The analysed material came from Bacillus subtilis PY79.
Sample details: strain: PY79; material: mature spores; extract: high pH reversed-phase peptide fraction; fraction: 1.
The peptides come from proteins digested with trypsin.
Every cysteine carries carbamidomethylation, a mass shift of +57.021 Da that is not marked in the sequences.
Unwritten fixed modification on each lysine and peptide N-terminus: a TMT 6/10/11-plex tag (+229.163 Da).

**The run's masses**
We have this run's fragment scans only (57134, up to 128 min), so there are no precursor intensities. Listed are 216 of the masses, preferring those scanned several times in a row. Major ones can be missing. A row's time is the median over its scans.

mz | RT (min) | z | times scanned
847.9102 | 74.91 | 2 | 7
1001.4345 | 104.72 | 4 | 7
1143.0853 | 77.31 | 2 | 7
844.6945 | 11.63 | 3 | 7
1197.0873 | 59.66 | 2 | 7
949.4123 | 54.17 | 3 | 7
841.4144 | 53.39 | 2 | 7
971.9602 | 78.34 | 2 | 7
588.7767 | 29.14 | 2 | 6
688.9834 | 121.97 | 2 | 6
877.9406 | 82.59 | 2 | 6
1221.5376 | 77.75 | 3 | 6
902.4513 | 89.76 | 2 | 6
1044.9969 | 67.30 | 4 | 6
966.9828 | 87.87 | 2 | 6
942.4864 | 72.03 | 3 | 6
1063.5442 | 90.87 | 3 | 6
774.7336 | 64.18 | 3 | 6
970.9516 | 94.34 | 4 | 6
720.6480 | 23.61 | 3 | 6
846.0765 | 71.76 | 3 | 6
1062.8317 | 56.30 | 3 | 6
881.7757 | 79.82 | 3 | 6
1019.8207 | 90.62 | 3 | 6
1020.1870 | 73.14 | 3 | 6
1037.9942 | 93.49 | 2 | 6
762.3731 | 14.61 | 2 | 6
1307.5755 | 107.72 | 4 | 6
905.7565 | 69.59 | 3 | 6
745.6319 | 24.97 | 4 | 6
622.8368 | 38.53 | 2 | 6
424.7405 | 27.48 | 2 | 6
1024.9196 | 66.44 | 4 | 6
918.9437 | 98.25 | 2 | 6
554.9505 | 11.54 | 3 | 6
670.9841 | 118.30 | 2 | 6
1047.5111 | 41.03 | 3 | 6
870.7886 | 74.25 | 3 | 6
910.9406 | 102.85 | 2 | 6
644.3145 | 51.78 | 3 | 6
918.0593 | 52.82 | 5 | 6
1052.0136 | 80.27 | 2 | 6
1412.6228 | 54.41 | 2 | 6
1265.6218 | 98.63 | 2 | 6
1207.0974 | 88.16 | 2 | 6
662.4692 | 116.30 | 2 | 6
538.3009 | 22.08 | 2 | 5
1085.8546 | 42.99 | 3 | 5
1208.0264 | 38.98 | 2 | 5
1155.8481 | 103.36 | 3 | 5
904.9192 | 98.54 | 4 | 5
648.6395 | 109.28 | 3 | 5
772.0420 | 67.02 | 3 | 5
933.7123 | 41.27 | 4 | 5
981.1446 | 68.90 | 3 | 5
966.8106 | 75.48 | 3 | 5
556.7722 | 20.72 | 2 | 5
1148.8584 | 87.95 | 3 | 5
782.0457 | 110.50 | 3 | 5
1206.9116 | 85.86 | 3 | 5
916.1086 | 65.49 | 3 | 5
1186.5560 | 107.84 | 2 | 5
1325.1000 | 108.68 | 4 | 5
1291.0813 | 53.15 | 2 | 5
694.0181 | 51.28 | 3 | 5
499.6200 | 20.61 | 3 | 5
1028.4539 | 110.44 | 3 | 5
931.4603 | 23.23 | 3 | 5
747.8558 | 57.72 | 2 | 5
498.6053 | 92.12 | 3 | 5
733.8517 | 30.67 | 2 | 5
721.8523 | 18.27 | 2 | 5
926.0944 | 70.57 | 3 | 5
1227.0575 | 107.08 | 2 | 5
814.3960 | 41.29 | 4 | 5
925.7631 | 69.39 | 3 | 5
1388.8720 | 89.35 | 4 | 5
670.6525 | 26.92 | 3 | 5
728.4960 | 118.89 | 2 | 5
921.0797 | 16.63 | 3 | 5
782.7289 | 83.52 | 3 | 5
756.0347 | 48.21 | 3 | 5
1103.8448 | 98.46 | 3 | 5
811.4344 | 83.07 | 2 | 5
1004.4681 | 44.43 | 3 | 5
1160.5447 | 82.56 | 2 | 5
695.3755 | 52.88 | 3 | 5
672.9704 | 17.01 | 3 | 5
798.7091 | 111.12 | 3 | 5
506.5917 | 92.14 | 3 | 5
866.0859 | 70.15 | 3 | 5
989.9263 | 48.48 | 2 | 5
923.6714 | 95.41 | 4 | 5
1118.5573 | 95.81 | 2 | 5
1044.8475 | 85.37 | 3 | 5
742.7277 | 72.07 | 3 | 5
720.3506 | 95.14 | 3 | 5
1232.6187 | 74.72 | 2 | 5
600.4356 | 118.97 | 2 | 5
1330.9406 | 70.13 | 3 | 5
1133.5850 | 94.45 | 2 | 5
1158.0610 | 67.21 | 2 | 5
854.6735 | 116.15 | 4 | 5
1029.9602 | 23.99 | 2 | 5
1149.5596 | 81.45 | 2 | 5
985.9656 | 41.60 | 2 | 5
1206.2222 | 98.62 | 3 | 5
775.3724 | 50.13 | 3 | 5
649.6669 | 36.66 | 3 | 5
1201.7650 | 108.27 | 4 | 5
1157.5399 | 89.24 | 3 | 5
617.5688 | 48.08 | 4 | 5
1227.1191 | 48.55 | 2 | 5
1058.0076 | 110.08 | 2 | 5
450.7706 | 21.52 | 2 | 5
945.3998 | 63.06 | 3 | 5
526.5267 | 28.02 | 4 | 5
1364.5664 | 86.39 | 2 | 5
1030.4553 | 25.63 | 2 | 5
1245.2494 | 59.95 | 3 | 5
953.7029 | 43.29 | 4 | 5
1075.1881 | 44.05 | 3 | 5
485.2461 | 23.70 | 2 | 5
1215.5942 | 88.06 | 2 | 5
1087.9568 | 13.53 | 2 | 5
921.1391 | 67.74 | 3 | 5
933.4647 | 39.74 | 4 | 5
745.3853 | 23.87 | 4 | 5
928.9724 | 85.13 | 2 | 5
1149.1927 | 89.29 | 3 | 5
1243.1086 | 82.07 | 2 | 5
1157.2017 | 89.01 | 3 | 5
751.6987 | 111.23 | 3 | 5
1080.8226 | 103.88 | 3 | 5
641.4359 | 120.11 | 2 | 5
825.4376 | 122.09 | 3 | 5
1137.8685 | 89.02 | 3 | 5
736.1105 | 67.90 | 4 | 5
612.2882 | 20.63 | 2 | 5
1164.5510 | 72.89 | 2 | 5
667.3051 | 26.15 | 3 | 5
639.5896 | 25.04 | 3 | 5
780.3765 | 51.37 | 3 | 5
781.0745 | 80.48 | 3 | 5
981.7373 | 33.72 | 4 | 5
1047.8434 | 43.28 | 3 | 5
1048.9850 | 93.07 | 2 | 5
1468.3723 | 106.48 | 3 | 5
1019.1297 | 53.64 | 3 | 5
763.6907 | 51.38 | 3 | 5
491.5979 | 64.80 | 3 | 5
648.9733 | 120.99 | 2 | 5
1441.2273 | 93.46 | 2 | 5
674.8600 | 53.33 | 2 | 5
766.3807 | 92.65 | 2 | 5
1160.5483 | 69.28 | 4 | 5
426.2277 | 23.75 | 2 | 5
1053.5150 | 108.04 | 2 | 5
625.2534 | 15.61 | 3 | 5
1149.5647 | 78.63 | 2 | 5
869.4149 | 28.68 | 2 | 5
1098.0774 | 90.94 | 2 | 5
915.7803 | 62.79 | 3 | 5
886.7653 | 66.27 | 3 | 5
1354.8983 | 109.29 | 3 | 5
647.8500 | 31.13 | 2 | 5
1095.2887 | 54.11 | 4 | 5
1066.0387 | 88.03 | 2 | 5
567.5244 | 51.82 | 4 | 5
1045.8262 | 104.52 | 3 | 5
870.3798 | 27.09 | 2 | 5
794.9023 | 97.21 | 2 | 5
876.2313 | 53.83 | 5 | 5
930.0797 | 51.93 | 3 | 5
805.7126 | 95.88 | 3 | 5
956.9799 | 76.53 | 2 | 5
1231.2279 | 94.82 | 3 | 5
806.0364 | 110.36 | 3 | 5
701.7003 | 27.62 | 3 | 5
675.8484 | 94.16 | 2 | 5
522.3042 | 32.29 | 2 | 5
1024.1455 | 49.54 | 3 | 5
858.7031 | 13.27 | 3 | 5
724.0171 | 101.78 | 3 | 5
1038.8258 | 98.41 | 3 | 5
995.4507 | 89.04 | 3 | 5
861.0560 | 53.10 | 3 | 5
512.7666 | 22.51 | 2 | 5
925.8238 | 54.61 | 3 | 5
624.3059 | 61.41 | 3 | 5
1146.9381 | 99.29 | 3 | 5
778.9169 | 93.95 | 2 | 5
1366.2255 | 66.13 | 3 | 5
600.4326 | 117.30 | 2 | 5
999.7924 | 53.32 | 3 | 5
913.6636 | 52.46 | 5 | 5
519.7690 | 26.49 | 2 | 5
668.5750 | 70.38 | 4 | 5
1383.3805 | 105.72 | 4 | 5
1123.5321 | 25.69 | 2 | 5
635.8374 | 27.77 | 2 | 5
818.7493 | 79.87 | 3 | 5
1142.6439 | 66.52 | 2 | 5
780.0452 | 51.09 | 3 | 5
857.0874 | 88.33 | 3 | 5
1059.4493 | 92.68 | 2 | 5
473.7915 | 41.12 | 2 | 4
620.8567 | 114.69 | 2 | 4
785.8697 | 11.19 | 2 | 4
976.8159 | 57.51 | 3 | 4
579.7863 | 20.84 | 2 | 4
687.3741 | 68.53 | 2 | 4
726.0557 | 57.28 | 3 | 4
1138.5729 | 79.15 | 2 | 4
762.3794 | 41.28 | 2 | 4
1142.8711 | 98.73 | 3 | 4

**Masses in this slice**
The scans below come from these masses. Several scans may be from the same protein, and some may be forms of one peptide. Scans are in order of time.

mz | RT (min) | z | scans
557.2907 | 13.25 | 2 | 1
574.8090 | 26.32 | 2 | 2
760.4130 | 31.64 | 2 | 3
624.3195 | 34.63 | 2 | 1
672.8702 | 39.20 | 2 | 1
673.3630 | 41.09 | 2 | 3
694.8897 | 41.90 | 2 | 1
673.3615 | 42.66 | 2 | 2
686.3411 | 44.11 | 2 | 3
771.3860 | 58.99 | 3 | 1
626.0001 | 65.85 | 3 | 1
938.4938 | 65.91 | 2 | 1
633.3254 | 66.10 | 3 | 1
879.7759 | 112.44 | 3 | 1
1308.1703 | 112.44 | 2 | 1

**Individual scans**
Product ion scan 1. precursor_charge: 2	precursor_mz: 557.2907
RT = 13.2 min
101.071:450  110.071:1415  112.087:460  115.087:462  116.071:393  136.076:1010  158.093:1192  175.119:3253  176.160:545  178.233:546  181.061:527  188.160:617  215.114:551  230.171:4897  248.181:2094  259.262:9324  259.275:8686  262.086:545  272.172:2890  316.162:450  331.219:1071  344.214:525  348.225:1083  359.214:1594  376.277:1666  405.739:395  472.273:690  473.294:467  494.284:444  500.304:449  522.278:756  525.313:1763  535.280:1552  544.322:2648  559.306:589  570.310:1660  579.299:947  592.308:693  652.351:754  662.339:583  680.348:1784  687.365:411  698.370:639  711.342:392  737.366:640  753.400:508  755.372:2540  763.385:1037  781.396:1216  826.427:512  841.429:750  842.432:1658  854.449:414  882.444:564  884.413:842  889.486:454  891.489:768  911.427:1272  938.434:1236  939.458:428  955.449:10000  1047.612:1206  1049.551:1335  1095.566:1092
Likeliest peptide: EYGTTTGR
Assignment confidence: 99%
From: Adenylosuccinate synthetase (purA, P29726)
Fragment matches: 175.119 y1, 535.280 y5, 592.308 y6, 755.372 y7, 359.214 b1, 522.278 b2, 579.299 b3, 680.348 b4, 781.396 b5, 882.444 b6, 939.458 b7, 158.093 y1-NH3, 215.114 y2-NH3, 316.162 y3-NH3, 737.366 y7-H2O, 662.339 b4-H2O, 763.385 b5-H2O, 331.219 a1, 494.284 a2, 652.351 a4, 753.400 a5, 854.449 a6, 112.087 immonium R-NH3, 136.076 immonium Y, 230.171 tag ion

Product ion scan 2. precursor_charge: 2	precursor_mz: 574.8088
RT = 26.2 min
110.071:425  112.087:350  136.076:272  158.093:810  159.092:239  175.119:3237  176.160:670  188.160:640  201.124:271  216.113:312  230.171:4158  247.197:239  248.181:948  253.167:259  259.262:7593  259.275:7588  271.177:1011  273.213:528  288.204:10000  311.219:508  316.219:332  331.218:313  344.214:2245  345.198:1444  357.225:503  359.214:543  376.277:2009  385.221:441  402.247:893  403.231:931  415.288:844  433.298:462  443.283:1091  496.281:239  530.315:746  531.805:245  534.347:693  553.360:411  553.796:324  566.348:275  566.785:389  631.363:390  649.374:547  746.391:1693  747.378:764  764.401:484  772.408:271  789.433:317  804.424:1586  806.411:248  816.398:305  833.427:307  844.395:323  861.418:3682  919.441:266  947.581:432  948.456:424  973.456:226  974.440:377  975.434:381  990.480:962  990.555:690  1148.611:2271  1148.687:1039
Likeliest peptide: NVSTDN[Deamidated]LR
Assignment confidence: 95%
From: Adenylosuccinate synthetase (purA, P29726)
Fragment matches: 175.119 y1, 288.204 y2, 403.231 y3, 344.214 b1, 443.283 b2, 530.315 b3, 631.363 b4, 746.391 b5, 861.418 b6, 158.093 y1-NH3, 271.177 y2-NH3, 385.221 y3-H2O, 844.395 b6-NH3, 316.219 a1, 415.288 a2, 833.427 a6, 1148.611 p, 112.087 immonium R-NH3, 230.171 tag ion

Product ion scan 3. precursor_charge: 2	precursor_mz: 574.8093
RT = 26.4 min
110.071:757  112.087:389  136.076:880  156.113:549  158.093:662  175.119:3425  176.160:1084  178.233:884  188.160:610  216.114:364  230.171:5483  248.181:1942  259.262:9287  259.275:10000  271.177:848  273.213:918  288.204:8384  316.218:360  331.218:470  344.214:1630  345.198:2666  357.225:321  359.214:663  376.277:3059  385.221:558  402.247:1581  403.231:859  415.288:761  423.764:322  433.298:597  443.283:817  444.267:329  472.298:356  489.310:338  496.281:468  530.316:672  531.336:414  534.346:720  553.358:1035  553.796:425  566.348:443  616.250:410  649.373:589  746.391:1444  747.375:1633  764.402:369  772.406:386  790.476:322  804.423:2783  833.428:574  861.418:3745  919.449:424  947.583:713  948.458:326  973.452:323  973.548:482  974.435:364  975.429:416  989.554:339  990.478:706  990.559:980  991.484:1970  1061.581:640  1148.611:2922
The same precursor as scan 2 and at about the same time. Recurring here: scan 2's b1, b2, b3, b5, b6, y1, y2 and y3.
Likeliest peptide: NVSTDN[Deamidated]LR
Assignment confidence: 60%
Competing matches: N[Deamidated]VSTDNLR (confidence 35%)
Localization is not certain.
From: Adenylosuccinate synthetase (purA, P29726)
Fragment matches under the best match: 175.119 y1, 288.204 y2, 403.231 y3, 344.214 b1, 443.283 b2, 530.316 b3, 746.391 b5, 861.418 b6, 158.093 y1-NH3, 271.177 y2-NH3, 385.221 y3-H2O, 316.218 a1, 415.288 a2, 833.428 a6, 1148.611 p, 112.087 immonium R-NH3, 230.171 tag ion

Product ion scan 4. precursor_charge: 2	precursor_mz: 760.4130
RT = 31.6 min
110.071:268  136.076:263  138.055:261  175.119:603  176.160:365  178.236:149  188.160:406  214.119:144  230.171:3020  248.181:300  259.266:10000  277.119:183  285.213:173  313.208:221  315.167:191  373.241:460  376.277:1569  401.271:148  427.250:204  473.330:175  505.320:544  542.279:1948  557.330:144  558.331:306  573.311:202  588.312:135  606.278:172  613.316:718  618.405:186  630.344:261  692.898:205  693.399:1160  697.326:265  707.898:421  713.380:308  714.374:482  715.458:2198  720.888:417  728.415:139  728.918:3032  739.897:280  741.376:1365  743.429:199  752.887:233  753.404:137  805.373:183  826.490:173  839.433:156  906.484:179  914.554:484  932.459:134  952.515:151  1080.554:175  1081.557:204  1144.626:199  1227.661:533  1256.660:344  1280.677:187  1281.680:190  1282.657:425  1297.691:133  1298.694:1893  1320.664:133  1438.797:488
Likeliest peptide: M[Oxidation]NDAQPLEK
Assignment confidence: 90%
From: Protein-arginine kinase (mcsB, P37570)
Fragment matches: 376.277 y1, 505.320 y2, 618.405 y3, 715.458 y4, 914.554 y6, 606.278 b3, 805.373 b5, 826.490 y5-NH3, 427.250 b2-CH4SO, 542.279 b3-CH4SO, 613.316 b4-CH4SO, 741.376 b5-CH4SO, 1080.554 b8-CH4SO, 728.415 p-CH4SO++, 230.171 tag ion, 1081.557 b8-CH4SO iso1

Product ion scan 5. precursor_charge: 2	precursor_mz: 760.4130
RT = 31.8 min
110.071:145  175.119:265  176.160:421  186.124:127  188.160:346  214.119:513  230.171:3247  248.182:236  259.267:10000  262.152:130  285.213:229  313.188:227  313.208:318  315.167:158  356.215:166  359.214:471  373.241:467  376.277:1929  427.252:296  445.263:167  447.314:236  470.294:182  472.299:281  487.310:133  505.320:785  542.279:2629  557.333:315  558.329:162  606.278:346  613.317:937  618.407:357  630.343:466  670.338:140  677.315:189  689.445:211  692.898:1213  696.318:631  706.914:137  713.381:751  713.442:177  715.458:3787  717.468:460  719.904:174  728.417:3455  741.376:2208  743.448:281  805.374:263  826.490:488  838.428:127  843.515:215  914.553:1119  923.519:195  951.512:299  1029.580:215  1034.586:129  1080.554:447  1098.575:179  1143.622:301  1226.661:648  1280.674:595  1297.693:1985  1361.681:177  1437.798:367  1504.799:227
Same precursor as scan 4 and at about the same time. Recurring here: that scan's b3, b5, y1, y2, y3, y4 and y6.
Likeliest peptide: M[Oxidation]NDAQPLEK
Assignment confidence: 99%
From: Protein-arginine kinase (mcsB, P37570)
Fragment matches: 376.277 y1, 505.320 y2, 618.407 y3, 715.458 y4, 843.515 y5, 914.553 y6, 1029.580 y7, 1143.622 y8, 606.278 b3, 677.315 b4, 805.374 b5, 487.310 y2-H2O, 826.490 y5-NH3, 427.252 b2-CH4SO, 542.279 b3-CH4SO, 613.317 b4-CH4SO, 741.376 b5-CH4SO, 838.428 b6-CH4SO, 951.512 b7-CH4SO, 1080.554 b8-CH4SO, 728.417 p-CH4SO++, 230.171 tag ion

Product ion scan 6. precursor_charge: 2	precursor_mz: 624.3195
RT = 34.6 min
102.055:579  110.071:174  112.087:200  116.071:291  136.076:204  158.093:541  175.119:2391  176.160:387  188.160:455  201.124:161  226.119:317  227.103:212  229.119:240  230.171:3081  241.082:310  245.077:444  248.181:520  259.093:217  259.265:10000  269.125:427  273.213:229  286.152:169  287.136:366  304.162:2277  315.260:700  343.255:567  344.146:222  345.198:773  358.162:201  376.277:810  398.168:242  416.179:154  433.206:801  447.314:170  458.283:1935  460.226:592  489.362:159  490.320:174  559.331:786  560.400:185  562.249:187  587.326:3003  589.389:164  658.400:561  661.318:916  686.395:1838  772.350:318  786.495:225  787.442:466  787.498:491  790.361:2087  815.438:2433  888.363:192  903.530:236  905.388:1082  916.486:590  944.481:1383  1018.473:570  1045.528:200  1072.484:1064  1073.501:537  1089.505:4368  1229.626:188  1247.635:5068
Likeliest peptide: LDEVEEER
Assignment confidence: 99%
From: Adenylosuccinate synthetase (purA, P29726)
Fragment matches: 175.119 y1, 304.162 y2, 433.206 y3, 562.249 y4, 661.318 y5, 790.361 y6, 905.388 y7, 343.255 b1, 458.283 b2, 587.326 b3, 686.395 b4, 815.438 b5, 944.481 b6, 158.093 y1-NH3, 286.152 y2-H2O, 287.136 y2-NH3, 416.179 y3-NH3, 772.350 y6-H2O, 888.363 y7-NH3, 315.260 a1, 559.331 a3, 658.400 a4, 787.442 a5, 916.486 a6, 1247.635 p, 201.124 EV-CO internal, 229.119 EV internal, 241.082 EE-H2O internal, 245.077 DE internal, 259.093 EE internal, 344.146 DEV internal, 358.162 EVE internal, 102.055 immonium E, 112.087 immonium R-NH3, 230.171 tag ion

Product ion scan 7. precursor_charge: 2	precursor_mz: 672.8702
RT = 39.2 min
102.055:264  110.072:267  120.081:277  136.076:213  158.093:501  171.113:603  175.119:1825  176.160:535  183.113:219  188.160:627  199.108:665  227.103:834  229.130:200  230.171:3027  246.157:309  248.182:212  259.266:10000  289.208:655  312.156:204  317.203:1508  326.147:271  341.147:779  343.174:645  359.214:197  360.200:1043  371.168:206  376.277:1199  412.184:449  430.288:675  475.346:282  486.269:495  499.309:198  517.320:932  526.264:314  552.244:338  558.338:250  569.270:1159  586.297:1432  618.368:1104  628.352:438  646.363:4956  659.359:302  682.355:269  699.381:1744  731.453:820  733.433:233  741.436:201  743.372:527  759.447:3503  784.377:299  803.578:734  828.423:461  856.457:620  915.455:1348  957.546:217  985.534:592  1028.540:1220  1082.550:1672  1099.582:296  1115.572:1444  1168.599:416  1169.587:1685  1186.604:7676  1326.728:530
Likeliest peptide: SLSELPENAR
Assignment confidence: 99%
From: Adenylosuccinate synthetase (purA, P29726)
Fragment matches: 175.119 y1, 246.157 y2, 360.200 y3, 586.297 y5, 699.381 y6, 828.423 y7, 915.455 y8, 1028.540 y9, 317.203 b1, 430.288 b2, 517.320 b3, 646.363 b4, 759.447 b5, 985.534 b7, 1099.582 b8, 158.093 y1-NH3, 229.130 y2-NH3, 343.174 y3-NH3, 569.270 y5-NH3, 682.355 y6-NH3, 499.309 b3-H2O, 628.352 b4-H2O, 741.436 b5-H2O, 1082.550 b8-NH3, 289.208 a1, 618.368 a4, 731.453 a5, 957.546 a7, 199.108 PE-CO internal, 227.103 PE internal, 341.147 PEN internal, 412.184 PENA internal, 102.055 immonium E, 230.171 tag ion

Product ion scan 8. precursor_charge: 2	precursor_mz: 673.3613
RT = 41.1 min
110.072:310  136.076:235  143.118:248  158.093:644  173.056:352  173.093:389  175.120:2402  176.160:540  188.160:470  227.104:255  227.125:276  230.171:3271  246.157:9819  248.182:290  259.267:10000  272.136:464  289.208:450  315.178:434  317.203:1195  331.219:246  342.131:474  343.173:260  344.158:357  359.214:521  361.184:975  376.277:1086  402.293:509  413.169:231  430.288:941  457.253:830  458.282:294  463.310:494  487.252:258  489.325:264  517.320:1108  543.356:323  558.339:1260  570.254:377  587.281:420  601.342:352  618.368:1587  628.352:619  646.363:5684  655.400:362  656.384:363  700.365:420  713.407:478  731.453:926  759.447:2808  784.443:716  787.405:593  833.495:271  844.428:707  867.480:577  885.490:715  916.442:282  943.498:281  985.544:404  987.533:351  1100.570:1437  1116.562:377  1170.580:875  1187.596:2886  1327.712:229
Against scan 7, this peptide measures about 0.98 Da heavier. Shared peaks include that scan's b1, b2, b3, b4, b5, b7, y1 and y2. Moved by the same mass: scan 7's b8 to 1100.570, y3 to 361.184, y5 to 587.281, y6 to 700.365, y8 to 916.442.
Likeliest peptide: SLSELPEN[Deamidated]AR
Assignment confidence: 99%
From: Adenylosuccinate synthetase (purA, P29726)
Fragment matches: 175.120 y1, 246.157 y2, 361.184 y3, 587.281 y5, 700.365 y6, 916.442 y8, 317.203 b1, 430.288 b2, 517.320 b3, 646.363 b4, 759.447 b5, 985.544 b7, 1100.570 b8, 158.093 y1-NH3, 343.173 y3-H2O, 344.158 y3-NH3, 570.254 y5-NH3, 628.352 b4-H2O, 289.208 a1, 402.293 a2, 489.325 a3, 618.368 a4, 731.453 a5, 227.104 PE internal, 342.131 PEN[Deamidated] internal, 413.169 PEN[Deamidated]A internal, 230.171 tag ion

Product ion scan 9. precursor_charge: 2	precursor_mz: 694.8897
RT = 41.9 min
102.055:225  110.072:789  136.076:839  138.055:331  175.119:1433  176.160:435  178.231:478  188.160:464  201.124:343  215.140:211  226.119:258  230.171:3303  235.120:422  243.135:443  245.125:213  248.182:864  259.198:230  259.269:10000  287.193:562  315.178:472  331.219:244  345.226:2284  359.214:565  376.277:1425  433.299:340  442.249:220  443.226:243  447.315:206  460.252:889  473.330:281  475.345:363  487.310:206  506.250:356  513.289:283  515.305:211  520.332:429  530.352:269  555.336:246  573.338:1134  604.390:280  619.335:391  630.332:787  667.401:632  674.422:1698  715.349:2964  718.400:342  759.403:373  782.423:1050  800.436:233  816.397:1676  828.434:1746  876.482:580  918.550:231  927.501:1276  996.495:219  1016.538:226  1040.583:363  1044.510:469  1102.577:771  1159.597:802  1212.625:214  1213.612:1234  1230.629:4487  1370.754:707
Likeliest peptide: GPESDIVLSSR
Assignment confidence: 90%
From: Protein-arginine kinase (mcsB, P37570)
Fragment matches: 175.119 y1, 674.422 y6, 876.482 y8, 1102.577 y10, 287.193 b1, 513.289 b3, 715.349 b5, 828.434 b6, 927.501 b7, 1040.583 b8, 245.125 y2-NH3, 259.198 a1, 800.436 a6, 102.055 immonium E, 230.171 tag ion

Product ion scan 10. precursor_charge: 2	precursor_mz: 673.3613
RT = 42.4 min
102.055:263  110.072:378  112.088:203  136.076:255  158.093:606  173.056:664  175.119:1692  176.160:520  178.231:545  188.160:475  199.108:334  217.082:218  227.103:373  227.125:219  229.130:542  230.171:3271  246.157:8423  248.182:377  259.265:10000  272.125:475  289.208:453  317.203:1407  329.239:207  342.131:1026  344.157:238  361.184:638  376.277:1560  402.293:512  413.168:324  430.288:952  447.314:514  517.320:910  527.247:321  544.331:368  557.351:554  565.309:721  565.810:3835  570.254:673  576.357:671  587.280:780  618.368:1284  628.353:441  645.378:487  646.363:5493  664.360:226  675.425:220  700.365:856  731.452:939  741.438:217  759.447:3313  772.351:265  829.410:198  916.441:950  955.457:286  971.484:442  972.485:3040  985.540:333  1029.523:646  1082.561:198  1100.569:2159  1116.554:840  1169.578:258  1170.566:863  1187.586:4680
The same precursor as scan 8. Recurring here: that scan's b7, b8, y1, y2, y3, y5, y6 and y8.
Likeliest peptide: SLSELPEN[Deamidated]AR
Assignment confidence: 99%
From: Adenylosuccinate synthetase (purA, P29726)
Fragment matches: 175.119 y1, 246.157 y2, 361.184 y3, 587.280 y5, 700.365 y6, 829.410 y7, 916.441 y8, 1029.523 y9, 317.203 b1, 430.288 b2, 517.320 b3, 646.363 b4, 759.447 b5, 985.540 b7, 1100.569 b8, 158.093 y1-NH3, 229.130 y2-NH3, 344.157 y3-NH3, 570.254 y5-NH3, 628.353 b4-H2O, 741.438 b5-H2O, 1082.561 b8-H2O, 289.208 a1, 402.293 a2, 618.368 a4, 731.452 a5, 664.360 p-H2O++, 199.108 PE-CO internal, 217.082 SE internal, 227.103 PE internal, 342.131 PEN[Deamidated] internal, 413.168 PEN[Deamidated]A internal, 102.055 immonium E, 112.088 immonium R-NH3, 230.171 tag ion

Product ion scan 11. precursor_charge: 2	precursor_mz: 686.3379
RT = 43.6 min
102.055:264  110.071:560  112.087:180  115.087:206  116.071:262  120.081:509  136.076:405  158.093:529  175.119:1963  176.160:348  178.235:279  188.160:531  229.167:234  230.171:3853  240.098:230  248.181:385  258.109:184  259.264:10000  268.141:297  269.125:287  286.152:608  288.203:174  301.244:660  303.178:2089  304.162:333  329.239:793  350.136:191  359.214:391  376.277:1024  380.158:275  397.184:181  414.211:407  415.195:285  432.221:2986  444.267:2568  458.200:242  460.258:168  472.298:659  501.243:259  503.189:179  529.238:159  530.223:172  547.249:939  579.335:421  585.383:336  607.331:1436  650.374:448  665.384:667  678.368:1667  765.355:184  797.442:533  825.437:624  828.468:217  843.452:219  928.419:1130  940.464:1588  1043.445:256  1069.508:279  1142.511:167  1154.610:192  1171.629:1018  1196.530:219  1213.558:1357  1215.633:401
Likeliest peptide: VDYAFN[Deamidated]EQR
Assignment confidence: 99%
From: Protein-arginine kinase (mcsB, P37570)
Fragment matches: 175.119 y1, 303.178 y2, 432.221 y3, 547.249 y4, 765.355 y6, 928.419 y7, 1043.445 y8, 329.239 b1, 444.267 b2, 607.331 b3, 678.368 b4, 825.437 b5, 940.464 b6, 1069.508 b7, 158.093 y1-NH3, 286.152 y2-NH3, 414.211 y3-H2O, 415.195 y3-NH3, 529.238 y4-H2O, 530.223 y4-NH3, 301.244 a1, 579.335 a3, 650.374 a4, 797.442 a5, 240.098 EQ-H2O internal, 258.109 EQ internal, 350.136 DYA internal, 102.055 immonium E, 112.087 immonium R-NH3, 120.081 immonium F, 136.076 immonium Y, 230.171 tag ion

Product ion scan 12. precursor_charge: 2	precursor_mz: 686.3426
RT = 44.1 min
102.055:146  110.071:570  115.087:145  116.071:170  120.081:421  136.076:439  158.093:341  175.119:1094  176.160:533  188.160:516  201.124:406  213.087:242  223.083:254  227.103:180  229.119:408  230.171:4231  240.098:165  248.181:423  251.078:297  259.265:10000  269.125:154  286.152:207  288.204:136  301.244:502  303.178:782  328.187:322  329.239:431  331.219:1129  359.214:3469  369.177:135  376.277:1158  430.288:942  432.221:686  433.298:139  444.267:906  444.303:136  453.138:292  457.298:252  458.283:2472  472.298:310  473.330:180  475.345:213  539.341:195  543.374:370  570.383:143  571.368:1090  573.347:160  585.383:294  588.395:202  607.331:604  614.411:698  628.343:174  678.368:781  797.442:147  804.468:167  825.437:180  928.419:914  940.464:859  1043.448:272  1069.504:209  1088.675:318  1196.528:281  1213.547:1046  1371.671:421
Same precursor as scan 11. Shared peaks include scan 11's b5, b6, b7, y1, y2, y3, y7 and y8.
Likeliest peptide: VDYAFN[Deamidated]EQR
Assignment confidence: 99%
From: Protein-arginine kinase (mcsB, P37570)
Fragment matches: 175.119 y1, 303.178 y2, 432.221 y3, 928.419 y7, 1043.448 y8, 329.239 b1, 444.267 b2, 607.331 b3, 678.368 b4, 825.437 b5, 940.464 b6, 1069.504 b7, 158.093 y1-NH3, 286.152 y2-NH3, 301.244 a1, 797.442 a5, 1371.671 p, 102.055 immonium E, 120.081 immonium F, 136.076 immonium Y, 230.171 tag ion

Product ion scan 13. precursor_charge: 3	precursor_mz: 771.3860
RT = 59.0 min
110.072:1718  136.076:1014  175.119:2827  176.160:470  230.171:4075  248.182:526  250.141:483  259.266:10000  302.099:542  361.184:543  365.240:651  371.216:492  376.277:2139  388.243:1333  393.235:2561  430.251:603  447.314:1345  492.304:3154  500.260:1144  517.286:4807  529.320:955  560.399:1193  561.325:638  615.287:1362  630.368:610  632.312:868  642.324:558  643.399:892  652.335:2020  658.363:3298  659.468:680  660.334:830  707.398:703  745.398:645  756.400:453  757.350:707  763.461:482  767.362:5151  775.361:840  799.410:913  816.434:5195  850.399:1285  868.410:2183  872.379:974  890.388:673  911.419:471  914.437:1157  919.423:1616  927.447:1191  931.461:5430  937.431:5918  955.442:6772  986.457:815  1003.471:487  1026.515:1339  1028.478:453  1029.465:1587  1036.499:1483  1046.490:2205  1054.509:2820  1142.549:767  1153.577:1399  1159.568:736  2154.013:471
Likeliest peptide: YVCDTSVVLN[Deamidated]DALDEGRR
Assignment confidence: 99%
From: Adenylosuccinate synthetase (purA, P29726)
Fragment matches: 175.119 y1, 388.243 y3, 517.286 y4, 632.312 y5, 745.398 y6, 816.434 y7, 931.461 y8, 1046.490 y9, 1159.568 y10, 393.235 b1, 492.304 b2, 652.335 b3, 767.362 b4, 868.410 b5, 955.442 b6, 1054.509 b7, 1153.577 b8, 371.216 y3-NH3, 500.260 y4-NH3, 250.141 y4-H2O++, 615.287 y5-NH3, 799.410 y7-NH3, 914.437 y8-NH3, 1028.478 y9-H2O, 1029.465 y9-NH3, 1142.549 y10-NH3, 850.399 b5-H2O, 937.431 b6-H2O, 1036.499 b7-H2O, 365.240 a1, 927.447 a6, 1026.515 a7, 302.099 N[Deamidated]DA internal, 136.076 immonium Y, 230.171 tag ion

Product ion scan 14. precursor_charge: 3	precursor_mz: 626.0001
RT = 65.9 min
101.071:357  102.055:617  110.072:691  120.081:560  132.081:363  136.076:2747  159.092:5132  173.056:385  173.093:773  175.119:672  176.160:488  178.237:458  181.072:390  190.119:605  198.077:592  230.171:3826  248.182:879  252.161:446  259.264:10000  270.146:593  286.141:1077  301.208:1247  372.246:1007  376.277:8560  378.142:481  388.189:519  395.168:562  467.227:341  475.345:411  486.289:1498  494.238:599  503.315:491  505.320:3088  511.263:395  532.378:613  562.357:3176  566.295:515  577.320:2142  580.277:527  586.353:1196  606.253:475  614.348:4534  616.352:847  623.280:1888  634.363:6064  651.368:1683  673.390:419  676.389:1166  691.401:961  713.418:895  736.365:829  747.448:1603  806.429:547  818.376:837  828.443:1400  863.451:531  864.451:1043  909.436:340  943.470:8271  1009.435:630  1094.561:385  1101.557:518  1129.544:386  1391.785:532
Likeliest peptide: AANQVDDWIEEK
Assignment confidence: 99%
From: Protein-arginine kinase (mcsB, P37570)
Fragment matches: 376.277 y1, 505.320 y2, 634.363 y3, 747.448 y4, 301.208 b1, 372.246 b2, 486.289 b3, 614.348 b4, 713.418 b5, 828.443 b6, 943.470 b7, 1129.544 b8, 616.352 y3-H2O, 586.353 a4, 1101.557 a8, 101.071 immonium Q, 102.055 immonium E, 159.092 immonium W, 230.171 tag ion

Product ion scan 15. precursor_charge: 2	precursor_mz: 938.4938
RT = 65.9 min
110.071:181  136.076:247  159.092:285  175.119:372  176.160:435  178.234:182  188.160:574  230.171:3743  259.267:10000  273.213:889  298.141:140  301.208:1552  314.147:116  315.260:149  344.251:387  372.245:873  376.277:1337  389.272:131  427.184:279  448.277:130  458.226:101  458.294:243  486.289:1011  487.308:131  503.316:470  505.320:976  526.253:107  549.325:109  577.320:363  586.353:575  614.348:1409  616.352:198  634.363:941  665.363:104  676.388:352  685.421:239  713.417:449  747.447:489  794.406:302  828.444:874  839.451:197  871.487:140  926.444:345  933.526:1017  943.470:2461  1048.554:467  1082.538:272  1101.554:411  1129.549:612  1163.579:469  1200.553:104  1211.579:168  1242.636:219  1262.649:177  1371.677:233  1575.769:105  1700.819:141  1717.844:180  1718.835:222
Same neutral mass as scan 14, at another charge and at about the same time. The peaks in common include that scan's b5, b6, b7, b8, y1, y2, y3 and y4.
Likeliest peptide: AANQVDDWIEEK
Assignment confidence: 99%
From: Protein-arginine kinase (mcsB, P37570)
Fragment matches: 376.277 y1, 505.320 y2, 634.363 y3, 747.447 y4, 933.526 y5, 1048.554 y6, 1163.579 y7, 1262.649 y8, 301.208 b1, 372.245 b2, 486.289 b3, 614.348 b4, 713.417 b5, 828.444 b6, 943.470 b7, 1129.549 b8, 1242.636 b9, 1371.677 b10, 487.308 y2-H2O, 616.352 y3-H2O, 926.444 b7-NH3, 273.213 a1, 344.251 a2, 458.294 a3, 586.353 a4, 685.421 a5, 1101.554 a8, 314.147 ANQ internal, 159.092 immonium W, 230.171 tag ion
Likely interfering peptide: AFEVYQDEVVYER/2 at m/z 938.47, with 175.119 y1, 448.277 b2, 577.320 b3, 665.363 y5, 676.388 b4, 794.406 y6, 839.451 b5, 1082.538 b7, 1200.553 y9, 1211.579 b8

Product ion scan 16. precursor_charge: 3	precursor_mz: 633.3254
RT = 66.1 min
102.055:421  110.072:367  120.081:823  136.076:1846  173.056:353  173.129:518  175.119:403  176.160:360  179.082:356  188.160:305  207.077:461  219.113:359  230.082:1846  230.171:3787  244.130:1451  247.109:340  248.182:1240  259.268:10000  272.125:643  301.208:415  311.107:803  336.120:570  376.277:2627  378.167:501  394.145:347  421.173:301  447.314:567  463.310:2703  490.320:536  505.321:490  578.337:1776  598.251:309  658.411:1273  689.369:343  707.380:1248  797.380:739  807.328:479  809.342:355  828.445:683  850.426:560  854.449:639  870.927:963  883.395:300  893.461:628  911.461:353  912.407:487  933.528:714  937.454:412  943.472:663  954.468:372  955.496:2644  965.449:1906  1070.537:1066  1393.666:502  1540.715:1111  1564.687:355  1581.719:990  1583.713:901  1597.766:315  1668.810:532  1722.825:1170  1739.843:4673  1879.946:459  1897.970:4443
Likeliest peptide: AANQVDDWIEEK + a sodium ion in place of a proton (+21.982 Da) (site open)
Assignment confidence: 30%
From: Protein-arginine kinase (mcsB, P37570), if the peptide is right
Fragment matches: 376.277 y1, 505.321 y2, 933.528 y5, 1070.537 y6, 1597.766 y11, 301.208 b1, 828.445 b6, 965.449 b7, 1393.666 b10, 937.454 a7, 1897.970 p, 102.055 immonium E, 230.171 tag ion

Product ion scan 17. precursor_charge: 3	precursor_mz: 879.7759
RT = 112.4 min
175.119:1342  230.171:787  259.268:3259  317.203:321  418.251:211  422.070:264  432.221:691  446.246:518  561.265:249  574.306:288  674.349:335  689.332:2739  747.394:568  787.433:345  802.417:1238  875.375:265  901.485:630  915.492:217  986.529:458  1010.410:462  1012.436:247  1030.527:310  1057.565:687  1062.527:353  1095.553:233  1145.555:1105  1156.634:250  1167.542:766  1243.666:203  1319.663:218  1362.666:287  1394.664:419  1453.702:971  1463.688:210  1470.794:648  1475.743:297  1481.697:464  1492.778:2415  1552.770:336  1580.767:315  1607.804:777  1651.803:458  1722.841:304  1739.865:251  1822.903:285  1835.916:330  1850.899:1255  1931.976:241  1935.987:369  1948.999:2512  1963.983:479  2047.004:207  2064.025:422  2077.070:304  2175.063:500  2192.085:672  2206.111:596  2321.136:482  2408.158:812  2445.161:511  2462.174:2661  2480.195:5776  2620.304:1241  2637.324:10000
Likeliest peptide: SEQDIVEDLNSVAAQLIEQER, carrying a sodium ion in place of a proton (+21.982 Da) at an undetermined site
Assignment confidence: 90%
From: Protein-arginine kinase (mcsB, P37570)
Fragment matches: 175.119 y1, 432.221 y3, 561.265 y4, 674.349 y5, 787.433 y6, 915.492 y7, 986.529 y8, 1057.565 y9, 1156.634 y10, 1243.666 y11, 1470.794 y13, 1607.804 y14, 1835.916 y16, 1948.999 y17, 2064.025 y18, 2192.085 y19, 2321.136 y20, 317.203 b1, 446.246 b2, 574.306 b3, 689.332 b4, 802.417 b5, 901.485 b6, 1030.527 b7, 1167.542 b8, 1394.664 b10, 1481.697 b11, 1580.767 b12, 1651.803 b13, 1722.841 b14, 1850.899 b15, 1963.983 b16, 2077.070 b17, 2206.111 b18, 1931.976 y17-NH3, 2047.004 y18-NH3, 2175.063 y19-NH3, 1463.688 b11-H2O, 418.251 a2, 1453.702 a11, 1552.770 a12, 1822.903 a15, 1935.987 a16, 2637.324 p, 230.171 tag ion

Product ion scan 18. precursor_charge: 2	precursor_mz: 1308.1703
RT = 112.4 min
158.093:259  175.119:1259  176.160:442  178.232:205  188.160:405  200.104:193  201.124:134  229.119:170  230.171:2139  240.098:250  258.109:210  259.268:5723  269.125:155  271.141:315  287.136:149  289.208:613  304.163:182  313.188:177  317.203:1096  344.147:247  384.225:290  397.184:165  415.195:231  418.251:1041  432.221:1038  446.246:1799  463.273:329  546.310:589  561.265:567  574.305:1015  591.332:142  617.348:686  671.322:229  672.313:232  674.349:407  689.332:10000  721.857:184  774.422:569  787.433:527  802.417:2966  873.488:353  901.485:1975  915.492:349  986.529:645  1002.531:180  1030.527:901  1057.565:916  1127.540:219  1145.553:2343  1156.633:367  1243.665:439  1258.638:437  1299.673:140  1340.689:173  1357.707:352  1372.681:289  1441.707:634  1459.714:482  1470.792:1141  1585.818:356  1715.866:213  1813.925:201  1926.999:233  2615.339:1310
Compared with scan 17, the neutral mass is about 21.98 Da lighter. The peaks in common include that scan's y5, y6, y7, y8, y9, y10, y11 and y13. Shifted by that mass: scan 17's b8 to 1145.553, b10 to 1372.681, b11 to 1459.714, y14 to 1585.818, y16 to 1813.925.
Likeliest peptide: SEQDIVEDLNSVAAQLIEQER
Assignment confidence: 99%
From: Protein-arginine kinase (mcsB, P37570)
Fragment matches: 175.119 y1, 304.163 y2, 432.221 y3, 561.265 y4, 674.349 y5, 787.433 y6, 915.492 y7, 986.529 y8, 1057.565 y9, 1156.633 y10, 1243.665 y11, 1357.707 y12, 1470.792 y13, 1585.818 y14, 1813.925 y16, 317.203 b1, 446.246 b2, 574.305 b3, 689.332 b4, 802.417 b5, 901.485 b6, 1030.527 b7, 1145.553 b8, 1258.638 b9, 1372.681 b10, 1459.714 b11, 158.093 y1-NH3, 287.136 y2-NH3, 415.195 y3-NH3, 1340.689 y12-NH3, 671.322 b4-H2O, 1127.540 b8-H2O, 1441.707 b11-H2O, 289.208 a1, 418.251 a2, 546.310 a3, 774.422 a5, 873.488 a6, 1002.531 a7, 2615.339 p, 200.104 AQ internal, 201.124 DI-CO internal, 229.119 DI internal, 240.098 EQ-H2O internal, 258.109 EQ internal, 271.141 AAQ internal, 313.188 AQL internal, 344.147 VED internal, 384.225 AAQL internal, 230.171 tag ion

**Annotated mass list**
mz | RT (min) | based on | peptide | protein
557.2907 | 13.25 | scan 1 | EYGTTTGR | purA
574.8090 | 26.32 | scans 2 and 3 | NVSTDN[Deamidated]LR | purA
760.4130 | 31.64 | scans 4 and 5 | M[Oxidation]NDAQPLEK | mcsB
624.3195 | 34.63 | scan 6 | LDEVEEER | purA
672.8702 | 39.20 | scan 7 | SLSELPENAR | purA
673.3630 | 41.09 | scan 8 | SLSELPEN[Deamidated]AR | purA
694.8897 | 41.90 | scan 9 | GPESDIVLSSR | mcsB
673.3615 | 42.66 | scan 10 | SLSELPEN[Deamidated]AR | purA
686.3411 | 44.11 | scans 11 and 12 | VDYAFN[Deamidated]EQR | mcsB
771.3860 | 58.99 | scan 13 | YVCDTSVVLN[Deamidated]DALDEGRR | purA
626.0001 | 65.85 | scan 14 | AANQVDDWIEEK | mcsB
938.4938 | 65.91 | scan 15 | AANQVDDWIEEK | mcsB
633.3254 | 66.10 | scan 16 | AANQVDDWIEEK, carrying a sodium ion in place of a proton (+21.982 Da) at an undetermined site (only a guess) | mcsB, if the peptide is right
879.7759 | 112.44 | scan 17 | SEQDIVEDLNSVAAQLIEQER and a sodium ion in place of a proton (+21.982 Da), position not fixed by the fragments | mcsB
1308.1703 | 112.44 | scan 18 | SEQDIVEDLNSVAAQLIEQER | mcsB

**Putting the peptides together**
- Scans 1, 2, 3, 6, 7, 8, 10 and 13: 5 peptides of Adenylosuccinate synthetase (purA, P29726). These scans cover residues 90-97, 112-119, 199-216, 295-302 and 385-394 of its 430 residues.
- Scans 4, 5, 9, 11, 12, 14, 15, 17 and 18: 5 peptides of Protein-arginine kinase (mcsB, P37570). These scans cover residues 19-29, 77-85, 141-161 and 232-252 of its 363 residues. Scan 16 may belong here too.